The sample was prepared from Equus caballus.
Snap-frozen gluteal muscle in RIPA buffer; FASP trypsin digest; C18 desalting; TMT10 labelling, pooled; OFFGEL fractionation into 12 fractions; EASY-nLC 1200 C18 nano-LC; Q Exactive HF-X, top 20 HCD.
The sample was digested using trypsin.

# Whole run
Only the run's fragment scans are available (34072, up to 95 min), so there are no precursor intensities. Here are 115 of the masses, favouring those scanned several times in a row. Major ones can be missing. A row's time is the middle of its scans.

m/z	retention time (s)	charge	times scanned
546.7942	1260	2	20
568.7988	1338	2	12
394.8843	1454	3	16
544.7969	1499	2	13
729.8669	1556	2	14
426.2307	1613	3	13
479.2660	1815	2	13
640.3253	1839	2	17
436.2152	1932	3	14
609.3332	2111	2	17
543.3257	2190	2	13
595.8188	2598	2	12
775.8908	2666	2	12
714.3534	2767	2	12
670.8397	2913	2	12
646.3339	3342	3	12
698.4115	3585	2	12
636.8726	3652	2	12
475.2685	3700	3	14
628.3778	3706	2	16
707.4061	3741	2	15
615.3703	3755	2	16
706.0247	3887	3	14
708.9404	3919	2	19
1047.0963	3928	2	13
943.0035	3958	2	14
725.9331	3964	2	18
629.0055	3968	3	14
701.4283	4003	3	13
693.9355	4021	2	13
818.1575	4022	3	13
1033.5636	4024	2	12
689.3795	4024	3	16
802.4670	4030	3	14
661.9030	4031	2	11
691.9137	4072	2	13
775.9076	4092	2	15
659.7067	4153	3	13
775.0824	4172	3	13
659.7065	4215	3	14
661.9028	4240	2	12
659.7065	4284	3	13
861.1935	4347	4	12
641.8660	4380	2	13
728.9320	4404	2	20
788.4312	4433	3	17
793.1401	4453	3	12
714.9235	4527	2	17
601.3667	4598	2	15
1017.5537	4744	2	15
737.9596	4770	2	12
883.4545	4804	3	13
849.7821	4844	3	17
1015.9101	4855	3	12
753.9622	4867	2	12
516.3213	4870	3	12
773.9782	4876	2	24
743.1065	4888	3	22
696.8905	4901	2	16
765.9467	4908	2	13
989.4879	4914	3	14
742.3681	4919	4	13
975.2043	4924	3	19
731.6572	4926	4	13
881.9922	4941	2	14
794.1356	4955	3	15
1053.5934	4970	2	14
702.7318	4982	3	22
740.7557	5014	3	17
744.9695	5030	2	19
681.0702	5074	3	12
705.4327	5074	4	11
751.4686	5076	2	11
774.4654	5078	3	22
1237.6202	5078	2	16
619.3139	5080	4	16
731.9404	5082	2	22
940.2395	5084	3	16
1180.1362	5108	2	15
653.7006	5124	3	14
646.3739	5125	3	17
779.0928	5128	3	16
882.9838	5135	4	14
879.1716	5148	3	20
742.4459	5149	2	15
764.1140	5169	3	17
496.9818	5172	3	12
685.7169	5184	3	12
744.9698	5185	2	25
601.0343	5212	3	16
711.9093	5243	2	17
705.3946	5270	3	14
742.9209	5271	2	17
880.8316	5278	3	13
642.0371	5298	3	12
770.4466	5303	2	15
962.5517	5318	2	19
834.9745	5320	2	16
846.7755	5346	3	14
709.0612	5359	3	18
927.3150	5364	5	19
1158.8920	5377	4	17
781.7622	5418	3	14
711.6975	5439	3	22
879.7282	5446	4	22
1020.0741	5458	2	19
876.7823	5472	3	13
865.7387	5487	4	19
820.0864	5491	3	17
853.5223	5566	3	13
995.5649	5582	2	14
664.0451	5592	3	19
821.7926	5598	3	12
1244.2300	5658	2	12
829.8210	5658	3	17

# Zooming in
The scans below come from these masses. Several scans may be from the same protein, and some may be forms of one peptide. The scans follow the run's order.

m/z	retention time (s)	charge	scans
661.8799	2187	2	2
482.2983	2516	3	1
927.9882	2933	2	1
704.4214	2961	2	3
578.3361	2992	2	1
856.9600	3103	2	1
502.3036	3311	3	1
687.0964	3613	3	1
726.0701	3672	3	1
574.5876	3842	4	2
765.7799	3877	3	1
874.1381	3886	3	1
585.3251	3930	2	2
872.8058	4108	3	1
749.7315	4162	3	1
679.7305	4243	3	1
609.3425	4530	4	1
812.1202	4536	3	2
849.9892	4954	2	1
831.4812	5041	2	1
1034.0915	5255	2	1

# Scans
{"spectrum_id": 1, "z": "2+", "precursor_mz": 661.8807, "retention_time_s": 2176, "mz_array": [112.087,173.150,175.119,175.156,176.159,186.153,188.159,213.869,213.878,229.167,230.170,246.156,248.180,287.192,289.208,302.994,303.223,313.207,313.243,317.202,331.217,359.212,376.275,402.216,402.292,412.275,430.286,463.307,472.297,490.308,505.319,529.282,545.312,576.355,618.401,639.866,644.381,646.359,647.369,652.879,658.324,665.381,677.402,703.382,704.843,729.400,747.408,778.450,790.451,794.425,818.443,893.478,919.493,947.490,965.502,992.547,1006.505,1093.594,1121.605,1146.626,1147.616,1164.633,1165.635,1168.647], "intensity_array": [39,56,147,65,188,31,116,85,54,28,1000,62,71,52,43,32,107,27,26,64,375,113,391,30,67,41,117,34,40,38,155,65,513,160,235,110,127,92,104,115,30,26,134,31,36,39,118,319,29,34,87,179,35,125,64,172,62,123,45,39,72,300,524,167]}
Candidate peptides: {"[TMT6plex]-TVDTTAEK[TMT6plex]": "near certain"}
What each peak is: 230.170 [intact tag]; 303.223 [a1]; 331.217 [b1]; 376.275 [y1]; 402.292 [a2]; 412.275 [b2-18]; 430.286 [b2]; 505.319 [y2]; 545.312 [b3]; 576.355 [y3]; 646.359 [b4]; 652.879 [precursor-18^2+]; 677.402 [y4]; 729.400 [b5-18]; 747.408 [b5]; 778.450 [y5]; 790.451 [a6]; 818.443 [b6]; 893.478 [y6]; 919.493 [a7]; 947.490 [b7]; 992.547 [y7]

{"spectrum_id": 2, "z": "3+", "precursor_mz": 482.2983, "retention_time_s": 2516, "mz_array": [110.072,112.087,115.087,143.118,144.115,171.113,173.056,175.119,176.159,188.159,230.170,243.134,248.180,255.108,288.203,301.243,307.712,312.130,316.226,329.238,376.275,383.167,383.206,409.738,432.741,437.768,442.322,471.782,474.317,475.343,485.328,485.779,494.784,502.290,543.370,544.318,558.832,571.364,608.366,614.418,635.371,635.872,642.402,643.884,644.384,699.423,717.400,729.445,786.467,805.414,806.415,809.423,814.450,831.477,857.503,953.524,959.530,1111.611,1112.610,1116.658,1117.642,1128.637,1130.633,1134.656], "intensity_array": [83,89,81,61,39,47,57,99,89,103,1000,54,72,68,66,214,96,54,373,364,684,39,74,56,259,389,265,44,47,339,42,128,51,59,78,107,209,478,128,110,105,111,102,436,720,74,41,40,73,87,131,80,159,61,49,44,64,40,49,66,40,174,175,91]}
Candidate peptides: {"[TMT6plex]-VLEAGDRVK[TMT6plex]": "near certain"}
What each peak is: 112.087 [R-17 immonium]; 173.056 [int GD]; 230.170 [intact tag]; 243.134 [int LE]; 301.243 [a1]; 307.712 [y3-17^2+]; 316.226 [y3^2+]; 329.238 [b1]; 376.275 [y1]; 437.768 [y6^2+]; 442.322 [b2]; 475.343 [y2]; 485.779 [b7^2+]; 502.290 [y7^2+]; 543.370 [a3]; 558.832 [y8^2+]; 571.364 [b3]; 614.418 [y3-17]; 642.402 [b4]; 699.423 [b5]; 729.445 [y4-17]; 786.467 [y5-17]; 814.450 [b6]; 857.503 [y6-17]; 953.524 [b7-17]; 1116.658 [y8]

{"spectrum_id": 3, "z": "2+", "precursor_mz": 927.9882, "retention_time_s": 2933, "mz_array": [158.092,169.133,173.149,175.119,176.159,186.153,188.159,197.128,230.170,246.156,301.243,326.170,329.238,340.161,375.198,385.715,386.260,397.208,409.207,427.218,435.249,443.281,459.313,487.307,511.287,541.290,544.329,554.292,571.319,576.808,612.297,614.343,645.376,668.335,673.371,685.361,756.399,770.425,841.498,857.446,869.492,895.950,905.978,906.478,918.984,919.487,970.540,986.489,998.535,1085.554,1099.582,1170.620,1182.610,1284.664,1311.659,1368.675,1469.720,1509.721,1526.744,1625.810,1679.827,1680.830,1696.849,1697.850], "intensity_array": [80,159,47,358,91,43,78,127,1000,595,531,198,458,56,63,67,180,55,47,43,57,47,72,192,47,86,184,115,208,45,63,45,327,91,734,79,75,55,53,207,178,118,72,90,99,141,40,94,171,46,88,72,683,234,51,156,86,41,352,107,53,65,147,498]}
Candidate peptides: {"[TMT6plex]-VGTGEPVETANPVEAR": "near certain"}
What each peak is: 158.092 [y1-17]; 169.133 [int PV-28]; 175.119 [y1]; 197.128 [int PV]; 230.170 [intact tag]; 246.156 [y2]; 301.243 [a1]; 326.170 [int EPV]; 329.238 [b1]; 375.198 [y3]; 386.260 [b2]; 397.208 [int PVEA]; 427.218 [int PVET]; 459.313 [a3]; 487.307 [b3]; 544.329 [b4]; 554.292 [y5-17]; 571.319 [y5]; 612.297 [int PVETAN]; 645.376 [a5]; 668.335 [y6-17]; 673.371 [b5]; 685.361 [y6]; 756.399 [y7]; 770.425 [b6]; 841.498 [a7]; 857.446 [y8]; 869.492 [b7]; 918.984 [precursor-18^2+]; 919.487 [precursor-18^2+ M+1]; 970.540 [a8]; 986.489 [y9]; 998.535 [b8]; 1085.554 [y10]; 1099.582 [b9]; 1170.620 [b10]; 1182.610 [y11]; 1284.664 [b11]; 1311.659 [y12]; 1368.675 [y13]; 1469.720 [y14]; 1509.721 [y15-17]; 1526.744 [y15]

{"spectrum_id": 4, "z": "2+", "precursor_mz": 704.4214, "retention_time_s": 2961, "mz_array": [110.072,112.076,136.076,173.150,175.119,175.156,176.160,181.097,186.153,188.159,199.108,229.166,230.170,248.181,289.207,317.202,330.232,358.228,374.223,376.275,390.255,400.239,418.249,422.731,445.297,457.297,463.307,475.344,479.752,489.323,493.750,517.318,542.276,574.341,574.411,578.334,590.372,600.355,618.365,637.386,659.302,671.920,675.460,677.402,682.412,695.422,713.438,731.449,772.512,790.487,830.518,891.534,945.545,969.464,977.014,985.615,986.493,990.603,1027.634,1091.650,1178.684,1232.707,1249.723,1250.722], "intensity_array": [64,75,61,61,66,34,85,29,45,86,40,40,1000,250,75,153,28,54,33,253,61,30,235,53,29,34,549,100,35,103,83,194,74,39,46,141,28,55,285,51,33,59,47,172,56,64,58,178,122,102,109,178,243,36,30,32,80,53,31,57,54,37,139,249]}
Candidate peptides: {"[TMT6plex]-STVTIVDSK[TMT6plex]": "near certain"}
What each peak is: 230.170 [intact tag]; 289.207 [a1]; 317.202 [b1]; 376.275 [y1]; 390.255 [a2]; 400.239 [b2-18]; 418.249 [b2]; 445.297 [y2-18]; 463.307 [y2]; 489.323 [a3]; 517.318 [b3]; 578.334 [y3]; 590.372 [a4]; 600.355 [b4-18]; 618.365 [b4]; 677.402 [y4]; 695.422 [precursor-18^2+]; 713.438 [b5-18]; 731.449 [b5]; 790.487 [y5]; 830.518 [b6]; 891.534 [y6]; 945.545 [b7]; 990.603 [y7]; 1091.650 [y8]

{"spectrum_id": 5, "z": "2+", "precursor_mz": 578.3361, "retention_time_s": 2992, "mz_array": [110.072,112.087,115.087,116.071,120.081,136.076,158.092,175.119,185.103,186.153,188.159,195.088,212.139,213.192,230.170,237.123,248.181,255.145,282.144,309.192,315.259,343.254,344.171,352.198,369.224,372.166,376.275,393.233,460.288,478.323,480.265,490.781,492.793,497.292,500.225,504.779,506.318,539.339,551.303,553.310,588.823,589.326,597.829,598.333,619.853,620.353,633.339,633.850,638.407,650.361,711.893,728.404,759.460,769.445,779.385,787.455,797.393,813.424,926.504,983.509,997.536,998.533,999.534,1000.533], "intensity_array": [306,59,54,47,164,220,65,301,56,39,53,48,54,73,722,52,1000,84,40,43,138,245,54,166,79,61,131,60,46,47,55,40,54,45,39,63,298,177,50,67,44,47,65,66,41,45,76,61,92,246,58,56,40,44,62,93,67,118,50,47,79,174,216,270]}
Candidate peptides: {"[TMT6plex]-LYPPSPPR": "near certain"}
What each peak is: 112.087 [R-17 immonium]; 136.076 [Y immonium]; 158.092 [y1-17]; 175.119 [y1]; 230.170 [intact tag]; 255.145 [y2-17]; 282.144 [int PPS]; 315.259 [a1]; 343.254 [b1]; 352.198 [y3-17]; 369.224 [y3]; 478.323 [a2]; 506.318 [b2]; 553.310 [y5]; 633.339 [y6-17]; 650.361 [y6]; 759.460 [a5]; 769.445 [b5-18]; 787.455 [b5]; 813.424 [y7]

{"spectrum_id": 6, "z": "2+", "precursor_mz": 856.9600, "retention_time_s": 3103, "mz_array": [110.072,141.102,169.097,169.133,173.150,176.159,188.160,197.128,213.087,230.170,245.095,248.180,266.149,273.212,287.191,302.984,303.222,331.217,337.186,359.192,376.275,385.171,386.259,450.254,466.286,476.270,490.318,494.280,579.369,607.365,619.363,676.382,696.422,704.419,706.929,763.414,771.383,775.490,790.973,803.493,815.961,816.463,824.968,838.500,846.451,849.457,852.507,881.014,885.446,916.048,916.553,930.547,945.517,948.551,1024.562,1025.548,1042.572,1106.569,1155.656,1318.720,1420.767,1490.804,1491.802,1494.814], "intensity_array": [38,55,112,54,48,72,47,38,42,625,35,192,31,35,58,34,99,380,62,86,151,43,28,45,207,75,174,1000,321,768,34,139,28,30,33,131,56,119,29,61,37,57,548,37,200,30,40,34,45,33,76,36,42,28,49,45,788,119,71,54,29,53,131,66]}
Candidate peptides: {"[TMT6plex]-TYIPVM[Oxidation]SGENK[TMT6plex]": "near certain"}
What each peak is: 169.133 [int PV-28]; 197.128 [int PV]; 230.170 [intact tag]; 303.222 [a1]; 331.217 [b1]; 376.275 [y1]; 466.286 [a2]; 476.270 [b2-18]; 490.318 [y2]; 494.280 [b2]; 579.369 [a3]; 607.365 [b3]; 619.363 [y3]; 676.382 [y4]; 704.419 [b4]; 763.414 [y5]; 775.490 [a5]; 803.493 [b5]; 824.968 [precursor-64^2+]; 846.451 [y6-64]; 945.517 [y7-64]; 1042.572 [y8-64]; 1106.569 [y8]; 1155.656 [y9-64]; 1318.720 [y10-64]

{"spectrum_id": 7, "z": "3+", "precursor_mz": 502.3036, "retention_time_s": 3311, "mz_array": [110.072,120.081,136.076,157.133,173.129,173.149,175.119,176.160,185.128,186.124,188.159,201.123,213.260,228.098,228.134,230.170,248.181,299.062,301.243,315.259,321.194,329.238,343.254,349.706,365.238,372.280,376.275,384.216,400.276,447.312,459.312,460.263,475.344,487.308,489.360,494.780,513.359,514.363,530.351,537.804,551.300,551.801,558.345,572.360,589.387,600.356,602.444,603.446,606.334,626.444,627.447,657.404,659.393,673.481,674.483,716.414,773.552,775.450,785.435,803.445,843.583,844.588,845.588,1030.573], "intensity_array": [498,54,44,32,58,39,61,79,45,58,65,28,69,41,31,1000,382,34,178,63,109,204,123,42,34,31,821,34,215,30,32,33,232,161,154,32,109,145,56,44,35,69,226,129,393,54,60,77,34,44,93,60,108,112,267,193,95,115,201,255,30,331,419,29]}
Candidate peptides: {"[TMT6plex]-LGSATGSINVK[TMT6plex]": "near certain"}
What each peak is: 230.170 [intact tag]; 315.259 [a1]; 343.254 [b1]; 372.280 [a2]; 376.275 [y1]; 400.276 [b2]; 459.312 [a3]; 475.344 [y2]; 487.308 [b3]; 530.351 [a4]; 558.345 [b4]; 572.360 [y3-17]; 589.387 [y3]; 659.393 [b5]; 716.414 [b6]; 775.450 [a7]; 785.435 [b7-18]; 803.445 [b7]; 1030.573 [b9]

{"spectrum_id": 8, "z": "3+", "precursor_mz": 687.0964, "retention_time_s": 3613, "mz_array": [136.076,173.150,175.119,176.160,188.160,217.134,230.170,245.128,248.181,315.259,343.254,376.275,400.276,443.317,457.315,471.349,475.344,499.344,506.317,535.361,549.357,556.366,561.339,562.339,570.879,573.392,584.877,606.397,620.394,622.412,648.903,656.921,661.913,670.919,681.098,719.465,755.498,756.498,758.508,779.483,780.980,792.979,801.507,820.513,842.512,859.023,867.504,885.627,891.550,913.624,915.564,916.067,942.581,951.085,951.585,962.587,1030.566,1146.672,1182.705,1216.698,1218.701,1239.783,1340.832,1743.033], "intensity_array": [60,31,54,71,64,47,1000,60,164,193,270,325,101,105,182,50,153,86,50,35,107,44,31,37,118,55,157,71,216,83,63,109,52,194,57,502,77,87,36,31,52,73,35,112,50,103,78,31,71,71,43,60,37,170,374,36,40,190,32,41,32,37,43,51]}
Candidate peptides: {"[TMT6plex]-IGVGK[TMT6plex]PSAATPFVK[TMT6plex]": "near certain"}
What each peak is: 217.134 [int PF-28]; 230.170 [intact tag]; 245.128 [int PF]; 315.259 [a1]; 343.254 [b1]; 376.275 [y1]; 400.276 [b2]; 457.315 [b5^2+]; 471.349 [a3]; 475.344 [y2]; 499.344 [b3]; 549.357 [b7^2+]; 556.366 [b4]; 584.877 [b8^2+]; 620.394 [b9^2+]; 622.412 [y3]; 661.913 [b10-18^2+]; 670.919 [b10^2+]; 681.098 [precursor-18^3+]; 719.465 [y4]; 780.980 [y11^2+]; 792.979 [b12^2+]; 820.513 [y5]; 842.512 [b13^2+]; 859.023 [y13^2+]; 885.627 [a5]; 891.550 [y6]; 913.624 [b5]; 962.587 [y7]; 1146.672 [y9]; 1239.783 [b9]; 1340.832 [b10]

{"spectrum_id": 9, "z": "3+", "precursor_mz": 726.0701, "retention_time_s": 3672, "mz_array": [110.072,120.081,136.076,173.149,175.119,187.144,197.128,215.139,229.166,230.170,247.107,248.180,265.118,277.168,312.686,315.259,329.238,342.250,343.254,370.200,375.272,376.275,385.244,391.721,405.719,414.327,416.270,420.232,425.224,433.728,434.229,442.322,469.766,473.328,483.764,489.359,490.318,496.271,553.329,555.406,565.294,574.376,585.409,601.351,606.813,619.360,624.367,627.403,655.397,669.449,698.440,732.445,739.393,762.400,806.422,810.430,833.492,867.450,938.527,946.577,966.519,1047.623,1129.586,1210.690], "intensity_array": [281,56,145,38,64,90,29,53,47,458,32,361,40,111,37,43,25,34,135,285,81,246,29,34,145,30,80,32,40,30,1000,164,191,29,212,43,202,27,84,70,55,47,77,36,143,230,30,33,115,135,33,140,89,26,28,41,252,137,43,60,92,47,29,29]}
Candidate peptides: {"[TMT6plex]-SVHADAGVYTITLENK[TMT6plex]": "near certain"}
What each peak is: 110.072 [H immonium]; 136.076 [Y immonium]; 187.144 [int TI-28]; 197.128 [int TI-18]; 215.139 [int TI]; 230.170 [intact tag]; 247.107 [int YT-18]; 265.118 [int YT]; 277.168 [b3^2+]; 312.686 [b4^2+]; 370.200 [b5^2+]; 376.275 [y1]; 405.719 [b6^2+]; 416.270 [b2]; 425.224 [b7-18^2+]; 434.229 [b7^2+]; 483.764 [b8^2+]; 490.318 [y2]; 553.329 [b3]; 565.294 [b9^2+]; 601.351 [y3-18]; 606.813 [b10-18^2+]; 619.360 [y3]; 624.367 [b4]; 732.445 [y4]; 739.393 [b5]; 810.430 [b6]; 833.492 [y5]; 867.450 [b7]; 938.527 [a8]; 946.577 [y6]; 966.519 [b8]; 1047.623 [y7]; 1129.586 [b9]; 1210.690 [y8]

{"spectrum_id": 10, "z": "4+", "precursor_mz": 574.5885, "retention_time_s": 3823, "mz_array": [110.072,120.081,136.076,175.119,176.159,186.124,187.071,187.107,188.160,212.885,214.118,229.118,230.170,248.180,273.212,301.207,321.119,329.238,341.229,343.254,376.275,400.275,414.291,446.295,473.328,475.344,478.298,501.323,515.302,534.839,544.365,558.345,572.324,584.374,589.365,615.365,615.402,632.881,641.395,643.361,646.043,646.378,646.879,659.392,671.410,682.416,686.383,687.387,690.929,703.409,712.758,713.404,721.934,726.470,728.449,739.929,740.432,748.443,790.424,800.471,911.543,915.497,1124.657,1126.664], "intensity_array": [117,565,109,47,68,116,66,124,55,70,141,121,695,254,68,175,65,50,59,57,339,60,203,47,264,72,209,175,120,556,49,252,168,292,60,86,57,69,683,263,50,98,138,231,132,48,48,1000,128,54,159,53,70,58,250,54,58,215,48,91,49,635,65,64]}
Candidate peptides: {"[TMT6plex]-AISGEIDVNVIARPSAPK[TMT6plex]": "near certain"}
What each peak is: 186.124 [int VN-28]; 187.071 [int GE]; 214.118 [int VN]; 229.118 [int ID]; 230.170 [intact tag]; 273.212 [a1]; 301.207 [b1]; 341.229 [int IAR]; 376.275 [y1]; 414.291 [b2]; 473.328 [y2]; 478.298 [y7^2+]; 501.323 [b3]; 534.839 [y8^2+]; 544.365 [y3]; 558.345 [b4]; 584.374 [y9^2+]; 632.881 [y10-17^2+]; 641.395 [y10^2+]; 659.392 [a5]; 682.416 [y11-17^2+]; 687.387 [b5]; 690.929 [y11^2+]; 728.449 [y5]; 739.929 [y12-17^2+]; 740.432 [y12-17^2+ M+1]; 748.443 [y12^2+]; 800.471 [b6]; 915.497 [b7]

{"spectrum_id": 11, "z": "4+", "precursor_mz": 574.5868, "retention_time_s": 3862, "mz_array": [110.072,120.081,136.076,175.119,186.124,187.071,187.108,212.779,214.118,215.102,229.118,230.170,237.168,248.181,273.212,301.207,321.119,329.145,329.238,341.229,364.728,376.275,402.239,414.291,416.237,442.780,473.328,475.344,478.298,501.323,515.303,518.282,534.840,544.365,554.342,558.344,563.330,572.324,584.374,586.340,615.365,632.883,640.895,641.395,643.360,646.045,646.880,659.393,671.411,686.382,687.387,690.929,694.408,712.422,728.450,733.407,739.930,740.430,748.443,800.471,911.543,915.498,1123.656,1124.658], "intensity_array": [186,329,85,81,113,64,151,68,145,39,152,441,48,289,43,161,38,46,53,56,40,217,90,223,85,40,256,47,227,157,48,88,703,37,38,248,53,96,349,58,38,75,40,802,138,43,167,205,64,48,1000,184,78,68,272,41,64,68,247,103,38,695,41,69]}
Same precursor as scan 10. Recurring here: scan 10's y3, y5, y7^2+, y8^2+, y9^2+, y10^2+, y11^2+ and y12^2+.
Candidate peptides: {"[TMT6plex]-AISGEIDVNVIARPSAPK[TMT6plex]": "near certain"}
What each peak is: 186.124 [int VN-28]; 187.071 [int GE]; 187.108 [int DV-28]; 214.118 [int VN]; 215.102 [int DV]; 229.118 [int ID]; 230.170 [intact tag]; 237.168 [y2^2+]; 273.212 [a1]; 301.207 [b1]; 329.145 [int DVN]; 341.229 [int IAR]; 364.728 [y5^2+]; 376.275 [y1]; 414.291 [b2]; 442.780 [y6^2+]; 473.328 [y2]; 478.298 [y7^2+]; 501.323 [b3]; 534.840 [y8^2+]; 544.365 [y3]; 558.344 [b4]; 584.374 [y9^2+]; 632.883 [y10-17^2+]; 641.395 [y10^2+]; 659.393 [a5]; 687.387 [b5]; 690.929 [y11^2+]; 728.450 [y5]; 739.930 [y12-17^2+]; 740.430 [y12-17^2+ M+1]; 748.443 [y12^2+]; 800.471 [b6]; 915.498 [b7]

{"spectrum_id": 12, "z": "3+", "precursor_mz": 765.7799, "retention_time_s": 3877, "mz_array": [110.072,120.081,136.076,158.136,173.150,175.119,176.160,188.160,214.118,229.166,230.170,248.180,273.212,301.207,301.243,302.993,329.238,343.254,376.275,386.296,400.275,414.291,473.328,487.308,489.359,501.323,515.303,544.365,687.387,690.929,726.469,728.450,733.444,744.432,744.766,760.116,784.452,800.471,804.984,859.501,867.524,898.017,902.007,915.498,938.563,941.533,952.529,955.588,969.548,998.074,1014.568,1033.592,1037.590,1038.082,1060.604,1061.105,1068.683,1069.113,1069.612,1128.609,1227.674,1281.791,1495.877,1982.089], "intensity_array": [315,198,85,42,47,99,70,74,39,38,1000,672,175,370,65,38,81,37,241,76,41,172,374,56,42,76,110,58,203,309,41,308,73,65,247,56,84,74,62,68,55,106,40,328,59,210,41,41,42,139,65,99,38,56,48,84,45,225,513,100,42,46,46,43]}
Same neutral mass as scan 11, in a different charge state and at about the same time. Recurring here: scan 11's b5, b6, b7, y1, y2, y3, y5 and y11^2+.
Candidate peptides: {"[TMT6plex]-AISGEIDVNVIARPSAPK[TMT6plex]": "near certain"}
What each peak is: 214.118 [int VN]; 230.170 [intact tag]; 273.212 [a1]; 301.207 [b1]; 376.275 [y1]; 386.296 [a2]; 414.291 [b2]; 473.328 [y2]; 501.323 [b3]; 544.365 [y3]; 687.387 [b5]; 690.929 [y11^2+]; 728.450 [y5]; 760.116 [precursor-17^3+]; 784.452 [b13^2+]; 800.471 [b6]; 804.984 [y13^2+]; 867.524 [y6-17]; 898.017 [y15^2+]; 915.498 [b7]; 938.563 [y7-17]; 941.533 [y16^2+]; 955.588 [y7]; 998.074 [y17^2+]; 1014.568 [b8]; 1128.609 [b9]; 1227.674 [b10]; 1281.791 [y10]; 1495.877 [y12]

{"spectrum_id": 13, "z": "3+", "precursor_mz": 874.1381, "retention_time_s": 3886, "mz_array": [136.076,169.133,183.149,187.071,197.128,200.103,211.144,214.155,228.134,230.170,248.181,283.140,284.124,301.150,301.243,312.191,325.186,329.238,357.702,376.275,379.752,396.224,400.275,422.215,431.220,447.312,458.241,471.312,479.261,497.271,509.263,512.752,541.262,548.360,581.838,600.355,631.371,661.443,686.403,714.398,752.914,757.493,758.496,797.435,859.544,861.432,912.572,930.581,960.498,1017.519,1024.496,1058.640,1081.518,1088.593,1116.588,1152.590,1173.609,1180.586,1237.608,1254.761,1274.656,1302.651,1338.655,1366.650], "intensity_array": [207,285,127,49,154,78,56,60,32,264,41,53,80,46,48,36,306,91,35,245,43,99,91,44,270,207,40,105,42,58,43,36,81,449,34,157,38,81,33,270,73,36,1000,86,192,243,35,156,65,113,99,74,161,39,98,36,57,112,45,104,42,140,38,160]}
Candidate peptides: {"[TMT6plex]-VAAENM[Oxidation]YGVGEPVQATPITAK[TMT6plex]": "near certain"}
What each peak is: 136.076 [Y immonium]; 169.133 [int PV-28]; 183.149 [int PI-28]; 187.071 [int GE]; 197.128 [int PV]; 200.103 [int QA]; 211.144 [int PI]; 228.134 [int VQ]; 230.170 [intact tag]; 283.140 [int QAT-18]; 284.124 [int GEP]; 301.150 [int QAT]; 301.243 [a1]; 312.191 [int TPI]; 325.186 [int PVQ]; 329.238 [b1]; 376.275 [y1]; 379.752 [y5^2+]; 396.224 [int PVQA]; 400.275 [b2]; 447.312 [y2]; 471.312 [b3]; 497.271 [int PVQAT]; 548.360 [y3]; 600.355 [b4]; 661.443 [y4]; 686.403 [a5]; 714.398 [b5]; 758.496 [y5]; 797.435 [b6-64]; 859.544 [y6]; 861.432 [b6]; 912.572 [y7-18]; 930.581 [y7]; 960.498 [b7-64]; 1017.519 [b8-64]; 1024.496 [b7]; 1058.640 [y8]; 1081.518 [b8]; 1116.588 [b9-64]; 1152.590 [a9]; 1173.609 [b10-64]; 1180.586 [b9]; 1237.608 [b10]; 1254.761 [y10]; 1302.651 [b11-64]; 1338.655 [a11]; 1366.650 [b11]

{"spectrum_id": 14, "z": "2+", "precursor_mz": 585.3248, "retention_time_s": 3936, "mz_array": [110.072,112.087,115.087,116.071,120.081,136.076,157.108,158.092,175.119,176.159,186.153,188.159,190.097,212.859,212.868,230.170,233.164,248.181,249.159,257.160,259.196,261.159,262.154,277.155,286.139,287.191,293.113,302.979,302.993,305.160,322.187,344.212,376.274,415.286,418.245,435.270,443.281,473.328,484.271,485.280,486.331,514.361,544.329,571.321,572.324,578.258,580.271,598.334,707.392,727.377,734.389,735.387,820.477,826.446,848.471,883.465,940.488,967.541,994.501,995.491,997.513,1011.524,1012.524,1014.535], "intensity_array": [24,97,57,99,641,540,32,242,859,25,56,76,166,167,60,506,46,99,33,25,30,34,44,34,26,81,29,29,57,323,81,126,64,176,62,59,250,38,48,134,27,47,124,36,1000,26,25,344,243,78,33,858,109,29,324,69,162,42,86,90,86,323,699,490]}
Candidate peptides: {"[TMT6plex]-GGVEYLFR": "near certain"}
What each peak is: 112.087 [R-17 immonium]; 120.081 [F immonium]; 136.076 [Y immonium]; 157.108 [y1-18]; 158.092 [y1-17]; 175.119 [y1]; 230.170 [intact tag]; 233.164 [int LF-28]; 249.159 [int YL-28]; 259.196 [a1]; 261.159 [int LF]; 277.155 [int YL]; 286.139 [int GVE]; 287.191 [b1]; 293.113 [int EY]; 305.160 [y2-17]; 322.187 [y2]; 344.212 [b2]; 415.286 [a3]; 418.245 [y3-17]; 435.270 [y3]; 443.281 [b3]; 544.329 [a4]; 572.324 [b4]; 598.334 [y4]; 707.392 [a5]; 727.377 [y5]; 735.387 [b5]; 820.477 [a6]; 826.446 [y6]; 848.471 [b6]; 883.465 [y7]

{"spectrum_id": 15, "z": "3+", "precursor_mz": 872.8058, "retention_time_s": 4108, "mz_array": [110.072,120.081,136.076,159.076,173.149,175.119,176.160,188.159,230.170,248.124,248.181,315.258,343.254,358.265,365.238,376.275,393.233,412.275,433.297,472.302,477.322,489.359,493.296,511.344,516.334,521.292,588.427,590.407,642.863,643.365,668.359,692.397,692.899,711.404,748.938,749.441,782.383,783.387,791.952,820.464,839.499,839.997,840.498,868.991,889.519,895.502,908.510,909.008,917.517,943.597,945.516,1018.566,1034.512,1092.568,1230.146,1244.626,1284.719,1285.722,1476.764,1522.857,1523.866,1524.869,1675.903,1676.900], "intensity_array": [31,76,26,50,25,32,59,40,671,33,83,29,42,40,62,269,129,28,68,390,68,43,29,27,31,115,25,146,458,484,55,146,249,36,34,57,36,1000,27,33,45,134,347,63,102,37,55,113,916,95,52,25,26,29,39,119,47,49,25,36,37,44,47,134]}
Candidate peptides: {"[TMT6plex]-YQFDPPGPPTRLEPSDITK[TMT6plex]": "near certain"}
What each peak is: 120.081 [F immonium]; 136.076 [Y immonium]; 230.170 [intact tag]; 358.265 [y1-18]; 365.238 [a1]; 376.275 [y1]; 393.233 [b1]; 477.322 [y2]; 493.296 [a2]; 521.292 [b2]; 590.407 [y3]; 668.359 [b3]; 783.387 [b4]; 791.952 [y12^2+]; 820.464 [y13^2+]; 868.991 [y14^2+]; 889.519 [y6]; 908.510 [y15-18^2+]; 909.008 [y15-17^2+]; 917.517 [y15^2+]; 1018.566 [y7]; 1034.512 [b7]

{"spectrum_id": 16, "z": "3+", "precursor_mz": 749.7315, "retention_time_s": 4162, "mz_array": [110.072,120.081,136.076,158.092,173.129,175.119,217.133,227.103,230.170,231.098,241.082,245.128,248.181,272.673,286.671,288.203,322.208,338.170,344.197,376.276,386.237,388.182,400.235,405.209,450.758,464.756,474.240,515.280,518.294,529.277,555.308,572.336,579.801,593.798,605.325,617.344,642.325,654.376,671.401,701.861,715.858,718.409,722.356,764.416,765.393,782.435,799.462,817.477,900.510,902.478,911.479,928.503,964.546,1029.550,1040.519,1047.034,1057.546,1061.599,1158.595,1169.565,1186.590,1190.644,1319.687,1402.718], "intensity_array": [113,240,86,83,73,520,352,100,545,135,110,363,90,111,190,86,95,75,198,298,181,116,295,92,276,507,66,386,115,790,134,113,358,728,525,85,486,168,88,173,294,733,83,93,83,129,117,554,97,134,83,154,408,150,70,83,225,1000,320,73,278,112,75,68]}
Candidate peptides: {"[TMT6plex]-RGEVQEEEPFVLSLTER": "near certain"}
What each peak is: 120.081 [F immonium]; 158.092 [y1-17]; 175.119 [y1]; 217.133 [int PF-28]; 227.103 [int EP]; 230.170 [intact tag]; 231.098 [int TE]; 245.128 [int PF]; 286.671 [b3^2+]; 344.197 [int PFV]; 388.182 [y3-17]; 400.235 [b5^2+]; 405.209 [y3]; 464.756 [b6^2+]; 518.294 [y4]; 529.277 [b7^2+]; 555.308 [b3-17]; 572.336 [b3]; 593.798 [b8^2+]; 605.325 [y5]; 642.325 [b9^2+]; 654.376 [b4-17]; 671.401 [b4]; 715.858 [b10^2+]; 718.409 [y6]; 765.393 [b11^2+]; 782.435 [b5-17]; 799.462 [b5]; 817.477 [y7]; 900.510 [a6]; 911.479 [b6-17]; 928.503 [b6]; 964.546 [y8]; 1029.550 [a7]; 1040.519 [b7-17]; 1057.546 [b7]; 1061.599 [y9]; 1158.595 [a8]; 1169.565 [b8-17]; 1186.590 [b8]; 1190.644 [y10]; 1319.687 [y11]

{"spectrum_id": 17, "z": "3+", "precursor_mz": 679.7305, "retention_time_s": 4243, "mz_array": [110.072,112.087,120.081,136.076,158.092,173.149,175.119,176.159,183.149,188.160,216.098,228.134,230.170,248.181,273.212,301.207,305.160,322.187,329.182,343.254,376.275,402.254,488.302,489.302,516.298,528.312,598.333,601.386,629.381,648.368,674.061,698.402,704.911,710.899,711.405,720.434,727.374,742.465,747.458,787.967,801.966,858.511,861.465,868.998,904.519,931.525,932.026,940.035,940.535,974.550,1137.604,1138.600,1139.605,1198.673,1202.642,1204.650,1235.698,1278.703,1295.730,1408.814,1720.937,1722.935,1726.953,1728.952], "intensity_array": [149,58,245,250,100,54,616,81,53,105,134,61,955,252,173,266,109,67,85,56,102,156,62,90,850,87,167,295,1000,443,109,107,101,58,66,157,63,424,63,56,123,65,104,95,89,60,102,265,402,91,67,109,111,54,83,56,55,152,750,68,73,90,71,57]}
Candidate peptides: {"[TMT6plex]-ATNLIPNK[TMT6plex]EYLFR": "near certain"}
What each peak is: 112.087 [R-17 immonium]; 120.081 [F immonium]; 136.076 [Y immonium]; 158.092 [y1-17]; 175.119 [y1]; 216.098 [int TN]; 228.134 [int NL]; 230.170 [intact tag]; 273.212 [a1]; 301.207 [b1]; 305.160 [y2-17]; 322.187 [y2]; 329.182 [int TNL]; 402.254 [b2]; 488.302 [a3]; 516.298 [b3]; 598.333 [y4]; 601.386 [a4]; 629.381 [b4]; 648.368 [y8^2+]; 674.061 [precursor-17^3+]; 698.402 [int PNK[TMT6plex]E]; 704.911 [y9^2+]; 720.434 [b9^2+]; 727.374 [y5]; 742.465 [b5]; 801.966 [b10^2+]; 858.511 [b11^2+]; 861.465 [int PNK[TMT6plex]EY]; 868.998 [y12^2+]; 974.550 [int PNK[TMT6plex]EYL]; 1198.673 [y7]; 1278.703 [y8-17]; 1295.730 [y8]; 1408.814 [y9]

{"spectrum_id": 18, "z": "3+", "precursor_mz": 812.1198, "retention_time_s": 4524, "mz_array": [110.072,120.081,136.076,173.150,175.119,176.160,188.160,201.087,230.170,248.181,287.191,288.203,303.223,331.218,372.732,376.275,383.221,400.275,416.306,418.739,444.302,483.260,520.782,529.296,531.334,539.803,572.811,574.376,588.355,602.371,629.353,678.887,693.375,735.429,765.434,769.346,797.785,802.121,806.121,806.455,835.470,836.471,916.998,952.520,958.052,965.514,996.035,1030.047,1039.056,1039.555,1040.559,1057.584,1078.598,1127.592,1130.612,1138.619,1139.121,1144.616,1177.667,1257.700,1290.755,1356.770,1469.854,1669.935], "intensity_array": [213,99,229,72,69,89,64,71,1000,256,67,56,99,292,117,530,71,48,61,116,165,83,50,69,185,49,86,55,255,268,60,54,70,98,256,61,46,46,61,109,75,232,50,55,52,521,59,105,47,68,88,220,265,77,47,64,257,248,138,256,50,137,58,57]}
Candidate peptides: {"[TMT6plex]-TLSAYAELVISPSERPDK[TMT6plex]": "near certain"}
What each peak is: 136.076 [Y immonium]; 201.087 [int AE]; 230.170 [intact tag]; 303.223 [a1]; 331.218 [b1]; 372.732 [y4^2+]; 376.275 [y1]; 416.306 [a2]; 444.302 [b2]; 520.782 [y7-17^2+]; 529.296 [y7^2+]; 531.334 [b3]; 572.811 [y8^2+]; 574.376 [a4]; 588.355 [y3]; 602.371 [b4]; 629.353 [y9^2+]; 678.887 [y10^2+]; 735.429 [y11^2+]; 765.434 [b5]; 806.121 [precursor-18^3+]; 806.455 [precursor-17^3+]; 835.470 [y13^2+]; 836.471 [b6]; 916.998 [y14^2+]; 952.520 [y15^2+]; 965.514 [b7]; 996.035 [y16^2+]; 1030.047 [b17^2+]; 1040.559 [y7-17]; 1057.584 [y7]; 1078.598 [b8]; 1127.592 [y8-17]; 1144.616 [y8]; 1177.667 [b9]; 1257.700 [y9]; 1290.755 [b10]; 1356.770 [y10]; 1469.854 [y11]; 1669.935 [y13]

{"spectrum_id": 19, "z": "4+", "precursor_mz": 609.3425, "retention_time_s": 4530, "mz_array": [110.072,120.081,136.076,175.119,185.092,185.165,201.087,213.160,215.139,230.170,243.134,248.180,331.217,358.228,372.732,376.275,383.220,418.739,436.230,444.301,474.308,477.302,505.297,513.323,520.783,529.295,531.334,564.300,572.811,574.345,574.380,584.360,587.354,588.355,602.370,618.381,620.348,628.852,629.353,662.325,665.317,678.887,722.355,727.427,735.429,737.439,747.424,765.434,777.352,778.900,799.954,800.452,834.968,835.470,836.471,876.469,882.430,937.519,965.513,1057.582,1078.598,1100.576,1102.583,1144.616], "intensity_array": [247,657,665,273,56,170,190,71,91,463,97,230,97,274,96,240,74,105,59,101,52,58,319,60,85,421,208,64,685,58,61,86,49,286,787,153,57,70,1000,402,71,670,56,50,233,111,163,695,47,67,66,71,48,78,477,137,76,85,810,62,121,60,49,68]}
The same neutral mass as scan 18, at another charge and at about the same time. The peaks in common include that scan's y7, y7^2+, y8, y8^2+, y9^2+, y10^2+, y11^2+ and y13^2+.
Candidate peptides: {"[TMT6plex]-TLSAYAELVISPSERPDK[TMT6plex]": "near certain"}
What each peak is: 136.076 [Y immonium]; 185.092 [int SP]; 185.165 [int LV-28]; 201.087 [int AE]; 213.160 [int LV]; 215.139 [int EL-28]; 230.170 [intact tag]; 243.134 [int EL]; 331.217 [b1]; 372.732 [y4^2+]; 376.275 [y1]; 444.301 [b2]; 513.323 [b3-18]; 520.783 [y7-17^2+]; 529.295 [y7^2+]; 531.334 [b3]; 564.300 [y8-17^2+]; 572.811 [y8^2+]; 574.380 [a4]; 584.360 [b4-18]; 588.355 [y3]; 602.370 [b4]; 620.348 [y9-18^2+]; 629.353 [y9^2+]; 678.887 [y10^2+]; 727.427 [y4-17]; 735.429 [y11^2+]; 737.439 [a5]; 747.424 [b5-18]; 765.434 [b5]; 799.954 [y12^2+]; 800.452 [y12^2+ M+1]; 835.470 [y13^2+]; 836.471 [b6]; 937.519 [a7]; 965.513 [b7]; 1057.582 [y7]; 1078.598 [b8]; 1144.616 [y8]

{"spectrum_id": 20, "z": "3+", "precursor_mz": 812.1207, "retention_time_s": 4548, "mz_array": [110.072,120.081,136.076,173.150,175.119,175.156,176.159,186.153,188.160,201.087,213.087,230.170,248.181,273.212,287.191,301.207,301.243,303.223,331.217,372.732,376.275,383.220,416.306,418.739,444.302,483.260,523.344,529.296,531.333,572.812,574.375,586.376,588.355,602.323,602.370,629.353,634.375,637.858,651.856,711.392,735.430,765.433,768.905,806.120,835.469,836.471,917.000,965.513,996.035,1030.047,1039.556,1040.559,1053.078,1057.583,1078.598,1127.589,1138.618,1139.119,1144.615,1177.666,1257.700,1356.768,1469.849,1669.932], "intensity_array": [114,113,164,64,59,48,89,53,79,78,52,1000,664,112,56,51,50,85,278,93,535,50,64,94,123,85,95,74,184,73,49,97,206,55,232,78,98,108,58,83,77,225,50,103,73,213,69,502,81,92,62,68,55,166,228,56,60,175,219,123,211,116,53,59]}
Same neutral mass as scan 19, at another charge and at about the same time. The peaks in common include that scan's y4^2+, y7, y7^2+, y8, y8^2+, y9^2+, y11^2+ and y13^2+.
Candidate peptides: {"[TMT6plex]-TLSAYAELVISPSERPDK[TMT6plex]": "near certain"}
What each peak is: 136.076 [Y immonium]; 201.087 [int AE]; 213.087 [int PD]; 230.170 [intact tag]; 303.223 [a1]; 331.217 [b1]; 372.732 [y4^2+]; 376.275 [y1]; 416.306 [a2]; 444.302 [b2]; 529.296 [y7^2+]; 531.333 [b3]; 572.812 [y8^2+]; 574.375 [a4]; 588.355 [y3]; 602.370 [b4]; 629.353 [y9^2+]; 735.430 [y11^2+]; 765.433 [b5]; 806.120 [precursor-18^3+]; 835.469 [y13^2+]; 836.471 [b6]; 917.000 [y14^2+]; 965.513 [b7]; 996.035 [y16^2+]; 1030.047 [b17^2+]; 1040.559 [y7-17]; 1057.583 [y7]; 1078.598 [b8]; 1127.589 [y8-17]; 1144.615 [y8]; 1177.666 [b9]; 1257.700 [y9]; 1356.768 [y10]; 1469.849 [y11]; 1669.932 [y13]

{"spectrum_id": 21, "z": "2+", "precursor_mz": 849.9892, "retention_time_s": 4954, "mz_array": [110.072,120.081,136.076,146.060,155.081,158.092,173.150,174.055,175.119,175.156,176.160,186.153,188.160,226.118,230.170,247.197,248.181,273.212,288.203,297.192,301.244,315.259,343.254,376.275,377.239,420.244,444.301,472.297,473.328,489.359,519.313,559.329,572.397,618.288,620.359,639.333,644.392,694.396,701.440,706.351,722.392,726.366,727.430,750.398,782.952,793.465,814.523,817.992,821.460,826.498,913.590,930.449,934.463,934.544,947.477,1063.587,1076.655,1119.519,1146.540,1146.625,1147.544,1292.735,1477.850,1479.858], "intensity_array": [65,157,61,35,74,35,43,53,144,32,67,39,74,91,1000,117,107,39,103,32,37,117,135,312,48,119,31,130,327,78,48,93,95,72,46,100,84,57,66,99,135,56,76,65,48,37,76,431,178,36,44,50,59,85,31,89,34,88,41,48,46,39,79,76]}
Candidate peptides: {"[TMT6plex]-IESYVIEM[Oxidation]LK[TMT6plex]": "near certain"}
What each peak is: 136.076 [Y immonium]; 230.170 [intact tag]; 315.259 [a1]; 343.254 [b1]; 376.275 [y1]; 444.301 [a2]; 472.297 [b2]; 489.359 [y2]; 559.329 [b3]; 572.397 [y3-64]; 694.396 [a4]; 701.440 [y4-64]; 722.392 [b4]; 793.465 [a5]; 814.523 [y5-64]; 817.992 [precursor-64^2+]; 821.460 [b5]; 913.590 [y6-64]; 934.544 [b6]; 1063.587 [b7]; 1076.655 [y7-64]; 1146.625 [b8-64]; 1292.735 [y9-64]

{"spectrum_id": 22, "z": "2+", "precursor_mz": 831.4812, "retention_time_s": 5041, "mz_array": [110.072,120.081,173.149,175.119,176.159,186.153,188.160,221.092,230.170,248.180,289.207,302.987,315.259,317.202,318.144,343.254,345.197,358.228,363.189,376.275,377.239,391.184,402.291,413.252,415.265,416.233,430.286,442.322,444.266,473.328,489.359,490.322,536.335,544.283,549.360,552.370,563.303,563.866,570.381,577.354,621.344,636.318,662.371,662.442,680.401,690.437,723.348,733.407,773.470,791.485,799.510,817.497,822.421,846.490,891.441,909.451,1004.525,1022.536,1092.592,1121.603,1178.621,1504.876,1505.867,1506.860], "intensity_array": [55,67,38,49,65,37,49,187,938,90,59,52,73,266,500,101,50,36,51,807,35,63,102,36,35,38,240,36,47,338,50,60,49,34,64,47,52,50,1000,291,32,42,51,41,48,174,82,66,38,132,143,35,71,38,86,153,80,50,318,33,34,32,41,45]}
Candidate peptides: {"[TMT6plex]-SIFLTWDPPK[TMT6plex]": "near certain"}
What each peak is: 120.081 [F immonium]; 230.170 [intact tag]; 289.207 [a1]; 317.202 [b1]; 376.275 [y1]; 402.291 [a2]; 430.286 [b2]; 473.328 [y2]; 549.360 [a3]; 552.370 [y3-18]; 570.381 [y3]; 577.354 [b3]; 662.442 [a4]; 690.437 [b4]; 773.470 [b5-18]; 791.485 [b5]; 1092.592 [b7]

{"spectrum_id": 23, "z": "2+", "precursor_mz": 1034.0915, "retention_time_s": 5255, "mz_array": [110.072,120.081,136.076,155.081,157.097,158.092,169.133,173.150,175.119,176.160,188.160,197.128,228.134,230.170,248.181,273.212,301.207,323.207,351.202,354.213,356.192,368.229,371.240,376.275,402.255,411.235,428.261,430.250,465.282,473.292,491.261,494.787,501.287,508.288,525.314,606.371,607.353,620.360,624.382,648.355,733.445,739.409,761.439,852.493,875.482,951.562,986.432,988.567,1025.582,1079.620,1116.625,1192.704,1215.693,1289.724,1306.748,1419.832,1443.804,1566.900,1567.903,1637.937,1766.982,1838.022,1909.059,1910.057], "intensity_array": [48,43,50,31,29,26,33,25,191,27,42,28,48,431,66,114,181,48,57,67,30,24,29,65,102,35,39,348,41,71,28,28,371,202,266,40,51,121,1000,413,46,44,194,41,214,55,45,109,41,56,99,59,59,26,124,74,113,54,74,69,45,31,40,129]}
Candidate peptides: {"[TMT6plex]-AEAFINLQVIDVPGPVR": "near certain"}
What each peak is: 120.081 [F immonium]; 155.081 [int PG]; 158.092 [y1-17]; 169.133 [int VP-28]; 175.119 [y1]; 197.128 [int VP]; 228.134 [int IN]; 230.170 [intact tag]; 273.212 [a1]; 301.207 [b1]; 351.202 [int VPGP]; 354.213 [y3-17]; 356.192 [int NLQ]; 371.240 [y3]; 402.255 [a2]; 411.235 [y4-17]; 428.261 [y4]; 430.250 [b2]; 473.292 [a3]; 501.287 [b3]; 508.288 [y5-17]; 525.314 [y5]; 607.353 [y6-17]; 620.360 [a4]; 624.382 [y6]; 648.355 [b4]; 733.445 [a5]; 739.409 [y7]; 761.439 [b5]; 852.493 [y8]; 875.482 [b6]; 951.562 [y9]; 988.567 [b7]; 1025.582 [precursor-17^2+]; 1079.620 [y10]; 1116.625 [b8]; 1192.704 [y11]; 1215.693 [b9]; 1289.724 [y12-17]; 1306.748 [y12]; 1419.832 [y13]; 1443.804 [b11]; 1566.900 [y14]; 1567.903 [y14 M+1]; 1637.937 [y15]; 1766.982 [y16]

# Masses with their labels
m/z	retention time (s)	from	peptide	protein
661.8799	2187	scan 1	[TMT6plex]-TVDTTAEK[TMT6plex]	TTN
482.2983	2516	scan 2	[TMT6plex]-VLEAGDRVK[TMT6plex]	TTN
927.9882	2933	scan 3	[TMT6plex]-VGTGEPVETANPVEAR	TTN
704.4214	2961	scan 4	[TMT6plex]-STVTIVDSK[TMT6plex]	TTN
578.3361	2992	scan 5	[TMT6plex]-LYPPSPPR	TTN
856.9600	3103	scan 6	[TMT6plex]-TYIPVM[Oxidation]SGENK[TMT6plex]	TTN
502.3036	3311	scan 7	[TMT6plex]-LGSATGSINVK[TMT6plex]	TTN
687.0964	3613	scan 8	[TMT6plex]-IGVGK[TMT6plex]PSAATPFVK[TMT6plex]	TTN
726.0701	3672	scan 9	[TMT6plex]-SVHADAGVYTITLENK[TMT6plex]	TTN
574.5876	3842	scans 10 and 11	[TMT6plex]-AISGEIDVNVIARPSAPK[TMT6plex]	TTN
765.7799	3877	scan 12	[TMT6plex]-AISGEIDVNVIARPSAPK[TMT6plex]	TTN
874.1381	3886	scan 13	[TMT6plex]-VAAENM[Oxidation]YGVGEPVQATPITAK[TMT6plex]	TTN
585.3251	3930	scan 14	[TMT6plex]-GGVEYLFR	TTN
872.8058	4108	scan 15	[TMT6plex]-YQFDPPGPPTRLEPSDITK[TMT6plex]	TTN
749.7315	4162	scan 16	[TMT6plex]-RGEVQEEEPFVLSLTER	TTN
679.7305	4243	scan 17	[TMT6plex]-ATNLIPNK[TMT6plex]EYLFR	TTN
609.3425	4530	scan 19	[TMT6plex]-TLSAYAELVISPSERPDK[TMT6plex]	TTN
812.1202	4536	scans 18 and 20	[TMT6plex]-TLSAYAELVISPSERPDK[TMT6plex]	TTN
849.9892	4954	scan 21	[TMT6plex]-IESYVIEM[Oxidation]LK[TMT6plex]	TTN
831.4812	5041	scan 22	[TMT6plex]-SIFLTWDPPK[TMT6plex]	TTN
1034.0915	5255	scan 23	[TMT6plex]-AEAFINLQVIDVPGPVR	TTN

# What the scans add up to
- Scans 1, 2, 3, 4, 5, 6, 7, 8, 9, 10, 11, 12, 13, 14, 15, 16, 17, 18, 19, 20, 21, 22 and 23: 19 peptides of Titin (TTN, A0A9L0SSX3). These scans cover residues 12976-12983, 13010-13026, 13088-13095, 13102-13117, 13203-13216, 13366-13374, 13377-13394, 13407-13424, 13535-13544, 13678-13686, 13776-13828, 13947-13956, 14013-14020, 14381-14407, 14457-14467 and 14669-14685 of its 33401 residues.